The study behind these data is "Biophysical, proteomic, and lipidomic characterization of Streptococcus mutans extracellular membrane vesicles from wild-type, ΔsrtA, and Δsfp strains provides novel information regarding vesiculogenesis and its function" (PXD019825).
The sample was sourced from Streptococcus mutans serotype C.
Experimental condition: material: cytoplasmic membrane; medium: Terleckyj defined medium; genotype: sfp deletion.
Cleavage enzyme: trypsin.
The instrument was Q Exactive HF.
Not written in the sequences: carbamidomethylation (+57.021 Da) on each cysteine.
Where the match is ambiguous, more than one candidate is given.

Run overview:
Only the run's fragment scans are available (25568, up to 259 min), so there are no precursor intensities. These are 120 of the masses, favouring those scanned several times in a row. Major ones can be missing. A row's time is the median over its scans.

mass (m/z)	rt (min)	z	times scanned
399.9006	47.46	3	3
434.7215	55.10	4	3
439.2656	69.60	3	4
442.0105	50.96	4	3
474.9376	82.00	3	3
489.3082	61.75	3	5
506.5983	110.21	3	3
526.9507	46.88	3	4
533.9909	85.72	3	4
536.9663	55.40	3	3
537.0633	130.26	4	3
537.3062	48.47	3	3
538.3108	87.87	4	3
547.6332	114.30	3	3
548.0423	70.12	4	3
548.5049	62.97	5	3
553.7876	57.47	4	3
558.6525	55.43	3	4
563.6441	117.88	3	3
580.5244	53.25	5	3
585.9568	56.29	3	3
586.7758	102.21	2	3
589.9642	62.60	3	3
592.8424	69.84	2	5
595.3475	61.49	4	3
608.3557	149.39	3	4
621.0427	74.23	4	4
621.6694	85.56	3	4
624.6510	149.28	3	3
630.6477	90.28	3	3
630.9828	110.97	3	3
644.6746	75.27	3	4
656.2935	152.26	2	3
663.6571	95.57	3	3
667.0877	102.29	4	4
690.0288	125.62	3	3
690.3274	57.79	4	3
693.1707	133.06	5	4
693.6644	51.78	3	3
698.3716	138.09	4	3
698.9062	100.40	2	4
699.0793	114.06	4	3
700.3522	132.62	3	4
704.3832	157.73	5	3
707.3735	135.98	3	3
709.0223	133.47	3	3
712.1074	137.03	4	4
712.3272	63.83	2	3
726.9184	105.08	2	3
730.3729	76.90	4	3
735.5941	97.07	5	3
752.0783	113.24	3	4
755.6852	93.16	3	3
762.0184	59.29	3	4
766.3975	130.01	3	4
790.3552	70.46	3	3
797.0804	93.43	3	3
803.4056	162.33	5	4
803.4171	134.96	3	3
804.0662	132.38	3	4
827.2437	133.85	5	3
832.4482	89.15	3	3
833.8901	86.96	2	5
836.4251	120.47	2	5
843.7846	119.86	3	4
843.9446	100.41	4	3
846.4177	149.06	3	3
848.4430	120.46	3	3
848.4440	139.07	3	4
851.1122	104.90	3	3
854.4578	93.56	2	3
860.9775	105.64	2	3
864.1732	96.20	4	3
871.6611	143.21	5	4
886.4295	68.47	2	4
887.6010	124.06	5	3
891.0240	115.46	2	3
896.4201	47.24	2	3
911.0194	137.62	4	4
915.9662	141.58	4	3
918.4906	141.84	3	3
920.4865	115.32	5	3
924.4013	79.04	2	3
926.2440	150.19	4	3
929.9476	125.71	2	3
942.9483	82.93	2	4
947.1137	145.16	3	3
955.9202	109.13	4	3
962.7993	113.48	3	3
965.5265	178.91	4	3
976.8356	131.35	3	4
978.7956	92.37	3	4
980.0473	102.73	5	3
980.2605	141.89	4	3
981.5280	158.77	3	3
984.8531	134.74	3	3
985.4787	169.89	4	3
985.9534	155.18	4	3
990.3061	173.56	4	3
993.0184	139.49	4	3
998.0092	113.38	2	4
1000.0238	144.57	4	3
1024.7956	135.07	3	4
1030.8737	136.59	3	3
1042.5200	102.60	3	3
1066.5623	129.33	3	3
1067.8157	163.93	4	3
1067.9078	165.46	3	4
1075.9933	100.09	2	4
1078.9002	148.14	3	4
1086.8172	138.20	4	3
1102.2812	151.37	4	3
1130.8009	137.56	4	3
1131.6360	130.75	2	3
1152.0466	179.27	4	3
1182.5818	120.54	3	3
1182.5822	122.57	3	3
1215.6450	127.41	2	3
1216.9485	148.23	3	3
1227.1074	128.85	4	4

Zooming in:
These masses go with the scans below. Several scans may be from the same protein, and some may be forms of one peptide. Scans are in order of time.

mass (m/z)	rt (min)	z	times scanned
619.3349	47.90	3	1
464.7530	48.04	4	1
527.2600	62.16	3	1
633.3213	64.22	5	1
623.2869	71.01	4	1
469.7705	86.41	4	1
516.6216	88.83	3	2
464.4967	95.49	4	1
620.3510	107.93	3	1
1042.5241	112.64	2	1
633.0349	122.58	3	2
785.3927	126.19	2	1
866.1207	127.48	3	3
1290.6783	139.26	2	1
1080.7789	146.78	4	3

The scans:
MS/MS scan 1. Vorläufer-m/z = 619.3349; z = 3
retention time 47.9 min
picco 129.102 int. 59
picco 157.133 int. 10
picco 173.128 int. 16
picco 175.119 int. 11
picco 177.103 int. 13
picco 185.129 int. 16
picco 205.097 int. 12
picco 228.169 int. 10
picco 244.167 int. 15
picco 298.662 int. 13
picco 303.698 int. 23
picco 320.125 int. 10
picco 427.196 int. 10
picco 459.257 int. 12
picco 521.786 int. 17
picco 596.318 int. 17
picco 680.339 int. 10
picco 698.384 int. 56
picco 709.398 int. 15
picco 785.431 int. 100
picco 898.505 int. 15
Candidates, best first:
  KVSIFASEDGIIHTNPK | 90%
Peak labels:
- y2, 244.167
- y4, 459.257
- y5, 596.318
- y5++, 298.662
- y6, 709.398
- b2, 228.169
- y1-H2O, 129.102

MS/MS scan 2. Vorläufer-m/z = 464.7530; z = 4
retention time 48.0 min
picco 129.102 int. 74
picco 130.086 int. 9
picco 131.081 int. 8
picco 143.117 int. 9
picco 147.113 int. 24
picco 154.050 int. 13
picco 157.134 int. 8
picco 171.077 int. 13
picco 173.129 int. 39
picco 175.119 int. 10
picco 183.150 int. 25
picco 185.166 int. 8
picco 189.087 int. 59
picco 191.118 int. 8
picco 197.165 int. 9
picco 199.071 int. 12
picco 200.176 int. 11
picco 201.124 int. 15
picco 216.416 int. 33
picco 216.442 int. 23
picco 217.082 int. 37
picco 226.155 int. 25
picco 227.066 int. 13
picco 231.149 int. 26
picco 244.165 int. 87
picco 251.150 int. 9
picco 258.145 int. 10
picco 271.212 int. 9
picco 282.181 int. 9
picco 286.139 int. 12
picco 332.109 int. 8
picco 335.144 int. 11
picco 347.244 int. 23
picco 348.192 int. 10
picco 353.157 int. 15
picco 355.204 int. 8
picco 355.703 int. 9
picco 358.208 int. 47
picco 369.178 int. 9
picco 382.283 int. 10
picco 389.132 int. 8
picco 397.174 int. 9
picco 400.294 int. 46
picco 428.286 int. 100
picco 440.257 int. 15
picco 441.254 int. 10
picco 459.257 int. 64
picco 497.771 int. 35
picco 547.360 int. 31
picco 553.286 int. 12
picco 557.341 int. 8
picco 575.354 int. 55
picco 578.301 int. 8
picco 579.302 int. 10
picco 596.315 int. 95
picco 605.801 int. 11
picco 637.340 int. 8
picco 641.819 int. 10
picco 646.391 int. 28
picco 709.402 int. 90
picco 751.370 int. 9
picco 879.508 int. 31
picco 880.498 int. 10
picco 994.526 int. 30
The same neutral mass as scan 1, at another charge and at about the same time. The peaks in common include scan 1's y2, y4, y5 and y6.
Candidates, best first:
  KVSIFASEDGIIHTNPK | 99%
Peak labels:
- y1, 147.113
- y2, 244.165
- y3, 358.208
- y4, 459.257
- y5, 596.315
- y6, 709.402
- y6++, 355.204
- y8, 879.508
- y8++, 440.257
- y9, 994.526
- y9++, 497.771
- y11++, 605.801
- b4, 428.286
- b5, 575.354
- b6, 646.391
- y1-H2O, 129.102
- y1-NH3, 130.086
- y2-H2O, 226.155
- y4-H2O, 441.254
- y5-H2O, 578.301
- y10-H2O++, 553.286
- b5-H2O, 557.341
- a2, 200.176
- a4, 400.294
- a5, 547.360
- internal SI-CO, 173.129
- internal SE-CO, 189.087
- internal SE-H2O, 199.071
- internal SI, 201.124
- internal SE, 217.082
- internal IH, 251.150
- internal DGI, 286.139
- internal SED, 332.109
- internal HTN-H2O, 335.144
- internal SIF, 348.192
- internal HTN, 353.157
- internal SEDG, 389.132

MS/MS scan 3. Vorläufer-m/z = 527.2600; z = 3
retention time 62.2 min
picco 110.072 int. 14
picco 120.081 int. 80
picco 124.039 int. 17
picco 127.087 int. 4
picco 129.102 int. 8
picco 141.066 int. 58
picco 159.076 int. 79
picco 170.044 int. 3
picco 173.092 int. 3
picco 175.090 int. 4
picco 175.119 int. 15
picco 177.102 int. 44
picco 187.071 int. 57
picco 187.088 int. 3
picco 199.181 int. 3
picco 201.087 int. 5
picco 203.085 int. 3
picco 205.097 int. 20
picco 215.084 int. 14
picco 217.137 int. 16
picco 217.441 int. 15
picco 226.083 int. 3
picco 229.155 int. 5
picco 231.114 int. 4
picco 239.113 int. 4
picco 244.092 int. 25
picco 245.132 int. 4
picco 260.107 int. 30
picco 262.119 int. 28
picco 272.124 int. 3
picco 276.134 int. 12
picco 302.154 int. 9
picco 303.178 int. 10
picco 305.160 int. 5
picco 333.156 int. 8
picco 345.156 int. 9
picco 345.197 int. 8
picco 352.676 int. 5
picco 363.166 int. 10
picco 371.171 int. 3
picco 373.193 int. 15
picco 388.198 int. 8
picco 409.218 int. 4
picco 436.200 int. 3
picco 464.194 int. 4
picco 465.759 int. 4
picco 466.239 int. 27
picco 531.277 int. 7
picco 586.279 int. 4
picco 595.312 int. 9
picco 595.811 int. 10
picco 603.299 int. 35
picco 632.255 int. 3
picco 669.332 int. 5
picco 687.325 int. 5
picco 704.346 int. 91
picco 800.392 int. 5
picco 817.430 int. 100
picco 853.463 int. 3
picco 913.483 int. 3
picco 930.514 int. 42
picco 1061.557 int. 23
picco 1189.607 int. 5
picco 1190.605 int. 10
Candidates, best first:
  GEGFGAMIITHYQR | 99%
Peak labels:
- y1, 175.119
- y2, 303.178
- y3, 466.239
- y4, 603.299
- y4++, 302.154
- y5, 704.346
- y5++, 352.676
- y6, 817.430
- y6++, 409.218
- y7, 930.514
- y7++, 465.759
- y8, 1061.557
- y8++, 531.277
- y10, 1189.607
- y10++, 595.312
- b2, 187.071
- b3, 244.092
- y4-NH3, 586.279
- y5-NH3, 687.325
- y6-NH3, 800.392
- y7-NH3, 913.483
- b3-H2O, 226.083
- b7-H2O, 632.255
- a2, 159.076
- internal AM-CO, 175.090
- internal GF-CO, 177.102
- internal AM, 203.085
- internal GF, 205.097
- internal MI-CO, 217.137
- internal TH, 239.113
- internal MI, 245.132
- internal GAM, 260.107
- internal GFG, 262.119
- internal FGA, 276.134
- internal GFGA, 333.156
- immonium H, 110.072
- immonium F, 120.081
- y10++ iso1, 595.811

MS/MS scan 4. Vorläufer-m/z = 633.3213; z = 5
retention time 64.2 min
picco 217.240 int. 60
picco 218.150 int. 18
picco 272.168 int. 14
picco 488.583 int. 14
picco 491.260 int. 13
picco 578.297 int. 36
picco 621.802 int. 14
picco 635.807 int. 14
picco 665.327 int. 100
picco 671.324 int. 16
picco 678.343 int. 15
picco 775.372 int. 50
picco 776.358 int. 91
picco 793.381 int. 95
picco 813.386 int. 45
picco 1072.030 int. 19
Candidates, best first: no reliable match

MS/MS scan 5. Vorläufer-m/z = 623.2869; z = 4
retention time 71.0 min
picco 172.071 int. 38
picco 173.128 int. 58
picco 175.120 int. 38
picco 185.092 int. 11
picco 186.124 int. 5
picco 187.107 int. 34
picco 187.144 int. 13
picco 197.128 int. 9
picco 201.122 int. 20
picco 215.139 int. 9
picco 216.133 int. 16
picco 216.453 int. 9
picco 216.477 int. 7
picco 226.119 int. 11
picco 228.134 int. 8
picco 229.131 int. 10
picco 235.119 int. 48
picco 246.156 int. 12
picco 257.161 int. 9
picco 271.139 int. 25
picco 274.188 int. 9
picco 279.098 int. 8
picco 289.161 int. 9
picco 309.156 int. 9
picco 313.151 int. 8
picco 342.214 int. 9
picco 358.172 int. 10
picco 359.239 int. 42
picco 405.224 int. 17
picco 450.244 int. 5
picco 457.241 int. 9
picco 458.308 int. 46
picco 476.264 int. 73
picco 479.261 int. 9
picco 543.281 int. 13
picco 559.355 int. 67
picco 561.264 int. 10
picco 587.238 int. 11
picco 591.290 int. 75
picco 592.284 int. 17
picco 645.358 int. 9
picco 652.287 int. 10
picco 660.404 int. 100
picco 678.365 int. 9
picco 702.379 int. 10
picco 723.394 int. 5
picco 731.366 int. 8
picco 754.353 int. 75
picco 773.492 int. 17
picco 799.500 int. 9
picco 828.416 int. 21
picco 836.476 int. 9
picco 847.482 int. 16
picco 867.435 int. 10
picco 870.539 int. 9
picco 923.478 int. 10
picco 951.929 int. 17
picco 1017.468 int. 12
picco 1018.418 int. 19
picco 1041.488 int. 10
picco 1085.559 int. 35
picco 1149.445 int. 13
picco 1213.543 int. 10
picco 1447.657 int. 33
Candidates, best first:
  SVGNVMGNFHPHGDSSIYDAMVR | 99%
Peak labels:
- y1, 175.120
- y2, 274.188
- y3, 405.224
- y4, 476.264
- y5, 591.290
- y6, 754.353
- y7, 867.435
- y9, 1041.488
- y11, 1213.543
- y13, 1447.657
- y17++, 951.929
- b2, 187.107
- b4, 358.172
- b5, 457.241
- y2-NH3, 257.161
- b3-H2O, 226.119
- a3, 216.133
- internal VGN, 271.139
Looks chimeric with: SKPHVNIGTIGHVDHGKTTLTAAITTVLAR, charge 5, m/z 622.55; its peaks: y2 246.156, y3 359.239, b4 450.244, y4 458.308, y5 559.355, y6 660.404

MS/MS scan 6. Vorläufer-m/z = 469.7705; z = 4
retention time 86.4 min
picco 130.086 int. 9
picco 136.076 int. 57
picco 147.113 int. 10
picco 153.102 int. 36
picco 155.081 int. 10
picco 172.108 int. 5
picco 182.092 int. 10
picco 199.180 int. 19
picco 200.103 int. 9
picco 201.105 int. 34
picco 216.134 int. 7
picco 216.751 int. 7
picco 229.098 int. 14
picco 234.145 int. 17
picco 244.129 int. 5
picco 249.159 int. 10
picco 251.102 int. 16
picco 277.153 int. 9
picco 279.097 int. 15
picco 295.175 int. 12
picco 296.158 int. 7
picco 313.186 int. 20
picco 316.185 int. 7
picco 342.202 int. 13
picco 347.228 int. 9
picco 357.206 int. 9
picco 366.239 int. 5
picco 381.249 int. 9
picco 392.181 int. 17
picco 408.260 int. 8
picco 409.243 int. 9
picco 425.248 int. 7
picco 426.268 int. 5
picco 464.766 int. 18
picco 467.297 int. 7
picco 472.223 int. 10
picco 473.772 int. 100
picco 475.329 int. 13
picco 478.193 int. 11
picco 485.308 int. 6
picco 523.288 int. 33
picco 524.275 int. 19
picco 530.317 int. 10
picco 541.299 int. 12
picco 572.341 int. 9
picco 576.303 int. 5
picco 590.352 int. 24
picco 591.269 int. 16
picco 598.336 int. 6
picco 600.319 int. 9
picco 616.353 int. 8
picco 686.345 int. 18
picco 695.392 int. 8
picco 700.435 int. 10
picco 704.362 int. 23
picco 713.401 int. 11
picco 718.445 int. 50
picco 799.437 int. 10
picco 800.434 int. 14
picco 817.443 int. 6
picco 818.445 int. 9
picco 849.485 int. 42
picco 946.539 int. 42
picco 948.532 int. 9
Candidates, best first:
  QALIDYLIPMKDKLSK | 99%
Peak labels:
- y1, 147.113
- y2, 234.145
- y3, 347.228
- y4, 475.329
- y5, 590.352
- y6, 718.445
- y7, 849.485
- y7++, 425.248
- y8, 946.539
- y8++, 473.772
- y8+++, 316.185
- y9++, 530.317
- b2, 200.103
- b3, 313.186
- b4, 426.268
- b5, 541.299
- b6, 704.362
- b7, 817.443
- y1-NH3, 130.086
- y2-H2O, 216.134
- y5-H2O, 572.341
- y6-H2O, 700.435
- y8-H2O++, 464.766
- b2-H2O, 182.092
- b3-H2O, 295.175
- b3-NH3, 296.158
- b4-H2O, 408.260
- b4-NH3, 409.243
- b5-H2O, 523.288
- b5-NH3, 524.275
- b6-H2O, 686.345
- b7-H2O, 799.437
- a2, 172.108
- internal PM-CO, 201.105
- internal PM, 229.098
- internal KD, 244.129
- internal YL-CO, 249.159
- internal DY-CO, 251.102
- internal YL, 277.153
- internal DY, 279.097
- internal LID, 342.202
- internal IDY, 392.181
- internal PMKD, 472.223
- internal KDKL, 485.308
- internal PMKDK, 600.319
- internal PMKDKL, 713.401
- immonium Y, 136.076

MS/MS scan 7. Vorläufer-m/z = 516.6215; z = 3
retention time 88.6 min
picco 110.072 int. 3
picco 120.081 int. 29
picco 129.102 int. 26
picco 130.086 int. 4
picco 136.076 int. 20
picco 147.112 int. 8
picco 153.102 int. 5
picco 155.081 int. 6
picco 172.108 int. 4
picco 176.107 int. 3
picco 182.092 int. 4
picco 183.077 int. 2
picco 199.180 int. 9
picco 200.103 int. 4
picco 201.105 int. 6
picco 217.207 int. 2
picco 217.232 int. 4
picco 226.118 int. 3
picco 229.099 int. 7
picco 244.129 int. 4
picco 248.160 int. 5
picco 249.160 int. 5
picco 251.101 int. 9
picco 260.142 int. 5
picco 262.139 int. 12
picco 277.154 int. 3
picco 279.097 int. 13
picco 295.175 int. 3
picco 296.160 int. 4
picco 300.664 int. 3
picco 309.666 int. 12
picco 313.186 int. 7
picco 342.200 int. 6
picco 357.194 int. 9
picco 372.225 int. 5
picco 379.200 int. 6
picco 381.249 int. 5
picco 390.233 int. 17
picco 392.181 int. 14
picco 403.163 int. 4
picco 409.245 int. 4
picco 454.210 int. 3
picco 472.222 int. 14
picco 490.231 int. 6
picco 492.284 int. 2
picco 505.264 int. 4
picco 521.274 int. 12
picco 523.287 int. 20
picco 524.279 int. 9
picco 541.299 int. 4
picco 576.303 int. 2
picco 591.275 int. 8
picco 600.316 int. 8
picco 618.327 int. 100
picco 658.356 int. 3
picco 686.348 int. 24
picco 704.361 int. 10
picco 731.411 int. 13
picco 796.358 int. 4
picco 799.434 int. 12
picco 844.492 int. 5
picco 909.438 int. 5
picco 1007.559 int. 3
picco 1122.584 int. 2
Compared with scan 6, the neutral mass is about 328.21 Da lighter. The peaks in common include that scan's b2, b3, b5, b6 and y1. Moved by the same mass, divided by the ion's charge: scan 6's y5 to 262.139 (y2 here), y6 to 390.233 (y3 here), y7 to 521.274 (y4 here), y8 to 618.327 (y5 here), y8++ to 309.666 (y5++ here).
Candidates, best first:
  QALIDYLIPMKDK | 99%
Peak labels:
- y1, 147.112
- y2, 262.139
- y3, 390.233
- y4, 521.274
- y5, 618.327
- y5++, 309.666
- y6, 731.411
- y7, 844.492
- y8, 1007.559
- y9, 1122.584
- b2, 200.103
- b3, 313.186
- b5, 541.299
- b6, 704.361
- y1-H2O, 129.102
- y1-NH3, 130.086
- y2-H2O, 244.129
- y3-H2O, 372.225
- y5-H2O, 600.316
- y5-H2O++, 300.664
- b2-H2O, 182.092
- b2-NH3, 183.077
- b3-H2O, 295.175
- b3-NH3, 296.160
- b4-NH3, 409.245
- b5-H2O, 523.287
- b6-H2O, 686.348
- b7-H2O, 799.434
- a2, 172.108
- internal PM-CO, 201.105
- internal PM, 229.099
- internal YL-CO, 249.160
- internal DY-CO, 251.101
- internal MK, 260.142
- internal YL, 277.154
- internal DY, 279.097
- internal LID, 342.200
- internal PMK, 357.194
- internal IDY, 392.181
- internal PMKD, 472.222
- internal LIDY, 505.264
- immonium Y, 136.076

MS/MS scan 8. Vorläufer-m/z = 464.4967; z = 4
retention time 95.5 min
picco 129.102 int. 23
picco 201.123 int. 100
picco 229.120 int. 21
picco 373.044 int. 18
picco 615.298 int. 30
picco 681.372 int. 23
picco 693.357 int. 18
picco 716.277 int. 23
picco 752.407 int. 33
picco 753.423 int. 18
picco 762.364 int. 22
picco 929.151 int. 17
Candidates, best first:
  KEIEDFIDLAMQFKK | 90%
Peak labels:
- y5, 681.372
- y6, 752.407
- b5, 615.298
- b6, 762.364
- y1-H2O, 129.102

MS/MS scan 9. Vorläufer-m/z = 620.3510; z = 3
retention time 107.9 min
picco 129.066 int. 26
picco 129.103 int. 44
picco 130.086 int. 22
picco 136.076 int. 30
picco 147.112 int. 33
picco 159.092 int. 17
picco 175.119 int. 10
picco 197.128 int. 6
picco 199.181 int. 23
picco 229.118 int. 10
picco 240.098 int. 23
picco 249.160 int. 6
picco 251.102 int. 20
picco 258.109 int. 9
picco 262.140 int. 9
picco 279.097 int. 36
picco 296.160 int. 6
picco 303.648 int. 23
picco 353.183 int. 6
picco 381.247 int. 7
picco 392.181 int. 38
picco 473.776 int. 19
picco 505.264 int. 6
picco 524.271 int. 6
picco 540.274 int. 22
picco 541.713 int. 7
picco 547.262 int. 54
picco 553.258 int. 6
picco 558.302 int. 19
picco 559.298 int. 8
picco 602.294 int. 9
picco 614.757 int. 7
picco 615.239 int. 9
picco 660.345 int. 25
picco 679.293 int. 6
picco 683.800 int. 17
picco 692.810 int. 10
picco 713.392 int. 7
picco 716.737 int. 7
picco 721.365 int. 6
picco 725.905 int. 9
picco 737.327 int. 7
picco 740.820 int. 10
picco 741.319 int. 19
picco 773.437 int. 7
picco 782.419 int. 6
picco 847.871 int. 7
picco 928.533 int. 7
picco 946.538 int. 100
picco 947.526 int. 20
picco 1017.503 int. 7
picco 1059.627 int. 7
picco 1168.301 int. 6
Relative to scan 6, the neutral mass is about 17.02 Da lighter. The peaks in common include that scan's y1, y8 and y8++. Moved by the same mass: that scan's b3 to 296.160, b5 to 524.271.
Candidates, best first:
  (-17.03)-QALIDYLIPMKDKLSK | 90%
Peak labels:
- y1, 147.112
- y8, 946.538
- y8++, 473.776
- y9, 1059.627
- y12++, 725.905
- b3, 296.160
- b5, 524.271
- y1-H2O, 129.103
- y1-NH3, 130.086
- y8-H2O, 928.533
- y13-H2O++, 773.437
- b7-H2O, 782.419
- internal IDY, 392.181
- internal LIDY, 505.264
- immonium Y, 136.076
Looks chimeric with: FRQDILDEIDKVHFYPAWGK, charge 4, m/z 620.07; its peaks: b4 547.262, y5 558.302, b5 660.345, y6 721.365, b8 1017.503

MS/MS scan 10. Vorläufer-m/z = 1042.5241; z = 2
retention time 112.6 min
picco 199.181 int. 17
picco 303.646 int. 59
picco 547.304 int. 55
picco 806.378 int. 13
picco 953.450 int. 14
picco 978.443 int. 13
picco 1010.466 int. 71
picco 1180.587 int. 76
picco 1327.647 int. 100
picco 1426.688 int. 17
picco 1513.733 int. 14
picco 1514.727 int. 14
Candidates, best first:
  LLENTSVFGLGFSGDGAMLR | 90%
Peak labels:
- y5, 547.304
- y8, 806.378
- y9, 953.450
- y10, 1010.466
- y12, 1180.587
- y13, 1327.647
- y14, 1426.688
- y15, 1513.733
- a2, 199.181
- y15 iso1, 1514.727

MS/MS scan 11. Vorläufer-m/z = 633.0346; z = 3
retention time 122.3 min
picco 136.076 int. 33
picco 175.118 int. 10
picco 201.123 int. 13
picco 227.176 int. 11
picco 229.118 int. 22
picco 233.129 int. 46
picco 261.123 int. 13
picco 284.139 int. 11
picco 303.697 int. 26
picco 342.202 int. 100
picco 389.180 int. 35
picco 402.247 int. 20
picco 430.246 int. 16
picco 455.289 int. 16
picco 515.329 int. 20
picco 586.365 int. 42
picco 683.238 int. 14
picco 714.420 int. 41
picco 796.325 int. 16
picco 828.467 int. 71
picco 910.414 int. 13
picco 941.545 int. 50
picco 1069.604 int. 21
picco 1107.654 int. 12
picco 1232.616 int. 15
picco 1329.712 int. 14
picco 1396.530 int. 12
Candidates, best first:
  IDLLLPYQINQALLNR | 99%
Peak labels:
- y1, 175.118
- y3, 402.247
- y4, 515.329
- y5, 586.365
- y6, 714.420
- y7, 828.467
- y8, 941.545
- y9, 1069.604
- y11, 1329.712
- b2, 229.118
- b3, 342.202
- b4, 455.289
- a2, 201.123
- internal LL, 227.176
- internal PY-CO, 233.129
- internal PY, 261.123
- internal PYQ, 389.180
- immonium Y, 136.076

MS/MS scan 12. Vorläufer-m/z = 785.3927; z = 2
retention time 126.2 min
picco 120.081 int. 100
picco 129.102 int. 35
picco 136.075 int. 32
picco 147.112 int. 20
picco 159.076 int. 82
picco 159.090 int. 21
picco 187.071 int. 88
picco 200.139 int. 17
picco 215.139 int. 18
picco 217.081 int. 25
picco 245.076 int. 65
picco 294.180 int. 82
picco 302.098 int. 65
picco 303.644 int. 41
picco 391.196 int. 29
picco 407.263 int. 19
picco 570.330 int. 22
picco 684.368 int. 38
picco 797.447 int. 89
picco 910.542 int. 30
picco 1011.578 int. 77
Candidates, best first:
  DADEQTILNYLFK | 99%
Peak labels:
- y1, 147.112
- y2, 294.180
- y3, 407.263
- y4, 570.330
- y5, 684.368
- y6, 797.447
- y7, 910.542
- y8, 1011.578
- b2, 187.071
- b3, 302.098
- y1-H2O, 129.102
- a2, 159.076
- internal TI, 215.139
- internal DE-CO, 217.081
- internal DE, 245.076
- internal LNY, 391.196
- immonium F, 120.081
- immonium Y, 136.075

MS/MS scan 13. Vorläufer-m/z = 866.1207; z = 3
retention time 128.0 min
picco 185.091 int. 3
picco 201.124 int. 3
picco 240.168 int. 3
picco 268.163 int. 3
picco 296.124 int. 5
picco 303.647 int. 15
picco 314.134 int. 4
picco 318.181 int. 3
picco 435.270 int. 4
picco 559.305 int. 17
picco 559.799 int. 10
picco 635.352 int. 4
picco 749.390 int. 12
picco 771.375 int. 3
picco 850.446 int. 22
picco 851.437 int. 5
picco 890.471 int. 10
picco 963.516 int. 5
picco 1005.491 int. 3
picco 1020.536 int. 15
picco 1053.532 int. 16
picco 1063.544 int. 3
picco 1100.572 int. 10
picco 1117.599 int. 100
Candidates, best first:
  LGLFLAM(+15.99)QYPSEIPGITNAEFIR | 90%
Peak labels:
- y3, 435.270
- y5, 635.352
- y5++, 318.181
- y6, 749.390
- y7, 850.446
- y8, 963.516
- y9, 1020.536
- y10, 1117.599
- y10++, 559.305
- b8, 890.471
- b9, 1053.532
- y10-NH3, 1100.572
- internal PS, 185.091
- internal IPG, 268.163
- internal PSE-H2O, 296.124
- internal PSE, 314.134

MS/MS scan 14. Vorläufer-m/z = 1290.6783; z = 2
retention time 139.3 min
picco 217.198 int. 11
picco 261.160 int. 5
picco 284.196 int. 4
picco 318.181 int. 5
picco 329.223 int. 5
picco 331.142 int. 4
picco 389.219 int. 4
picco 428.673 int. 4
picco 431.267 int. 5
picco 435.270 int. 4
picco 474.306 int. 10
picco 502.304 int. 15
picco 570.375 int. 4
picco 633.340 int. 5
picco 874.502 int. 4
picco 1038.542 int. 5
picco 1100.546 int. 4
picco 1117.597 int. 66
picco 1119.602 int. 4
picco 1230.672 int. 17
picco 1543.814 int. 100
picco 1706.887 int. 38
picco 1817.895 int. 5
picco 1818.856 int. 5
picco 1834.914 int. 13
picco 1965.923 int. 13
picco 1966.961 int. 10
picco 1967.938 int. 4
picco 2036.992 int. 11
Candidates, best first:
  LGLFLAMQYPSEIPGITNAEFIR | 90%
Peak labels:
- y3, 435.270
- y10, 1117.597
- y11, 1230.672
- y14, 1543.814
- y15, 1706.887
- y16, 1834.914
- y18, 2036.992
- b3, 284.196
- b4, 431.267
- b8, 874.502
- y16-NH3, 1817.895
- internal LF, 261.160
- internal GLF, 318.181
- internal AMQ, 331.142

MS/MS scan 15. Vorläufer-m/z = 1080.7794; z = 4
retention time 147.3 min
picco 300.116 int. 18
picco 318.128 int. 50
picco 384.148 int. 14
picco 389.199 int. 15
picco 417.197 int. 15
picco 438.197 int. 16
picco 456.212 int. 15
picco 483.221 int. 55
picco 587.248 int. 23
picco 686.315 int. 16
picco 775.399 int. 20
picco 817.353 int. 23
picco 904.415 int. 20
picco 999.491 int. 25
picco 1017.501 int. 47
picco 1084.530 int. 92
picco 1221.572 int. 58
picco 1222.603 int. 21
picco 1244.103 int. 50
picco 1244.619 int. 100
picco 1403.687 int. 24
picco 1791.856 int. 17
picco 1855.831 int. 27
Candidates, best first: unidentified

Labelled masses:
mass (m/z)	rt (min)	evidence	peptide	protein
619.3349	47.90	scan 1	KVSIFASEDGIIHTNPK	HlyD family efflux transporter periplasmic adaptor subunit (A0AAX1K0S8)
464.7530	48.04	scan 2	KVSIFASEDGIIHTNPK	HlyD family efflux transporter periplasmic adaptor subunit (A0AAX1K0S8)
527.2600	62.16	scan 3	GEGFGAMIITHYQR	sufC
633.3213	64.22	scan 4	no label	-
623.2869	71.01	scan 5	SVGNVMGNFHPHGDSSIYDAMVR	parC
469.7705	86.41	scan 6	QALIDYLIPMKDKLSK	hisS
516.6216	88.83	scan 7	QALIDYLIPMKDK	hisS
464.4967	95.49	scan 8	KEIEDFIDLAMQFKK	argF
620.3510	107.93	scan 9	(-17.03)-QALIDYLIPMKDKLSK	hisS
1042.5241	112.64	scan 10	LLENTSVFGLGFSGDGAMLR	Transmembrane protein (Q8DRZ1)
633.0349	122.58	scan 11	IDLLLPYQINQALLNR	argF
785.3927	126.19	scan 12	DADEQTILNYLFK	parC
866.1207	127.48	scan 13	LGLFLAM(+15.99)QYPSEIPGITNAEFIR	sufC
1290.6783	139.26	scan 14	LGLFLAMQYPSEIPGITNAEFIR	sufC
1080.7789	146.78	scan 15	no label	-

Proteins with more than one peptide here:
- Scans 3, 13 and 14: 2 peptides of Fe-S cluster assembly ATPase SufC (sufC, A0AAX1K0V3). These scans cover residues 80-102 and 193-206 of its 256 residues.
- Scans 5 and 12: 2 peptides of DNA topoisomerase 4 subunit A (parC, Q8DTW6). These scans cover residues 65-87 and 305-317 of its 818 residues.
- Scans 6, 7 and 9: 2 peptides of Histidine--tRNA ligase (hisS, Q8CWW2). These scans cover residues 179-194 of its 429 residues.
- Scans 8 and 11: 2 peptides of Ornithine carbamoyltransferase (argF, Q8DVC9). These scans cover residues 16-30 and 240-255 of its 326 residues.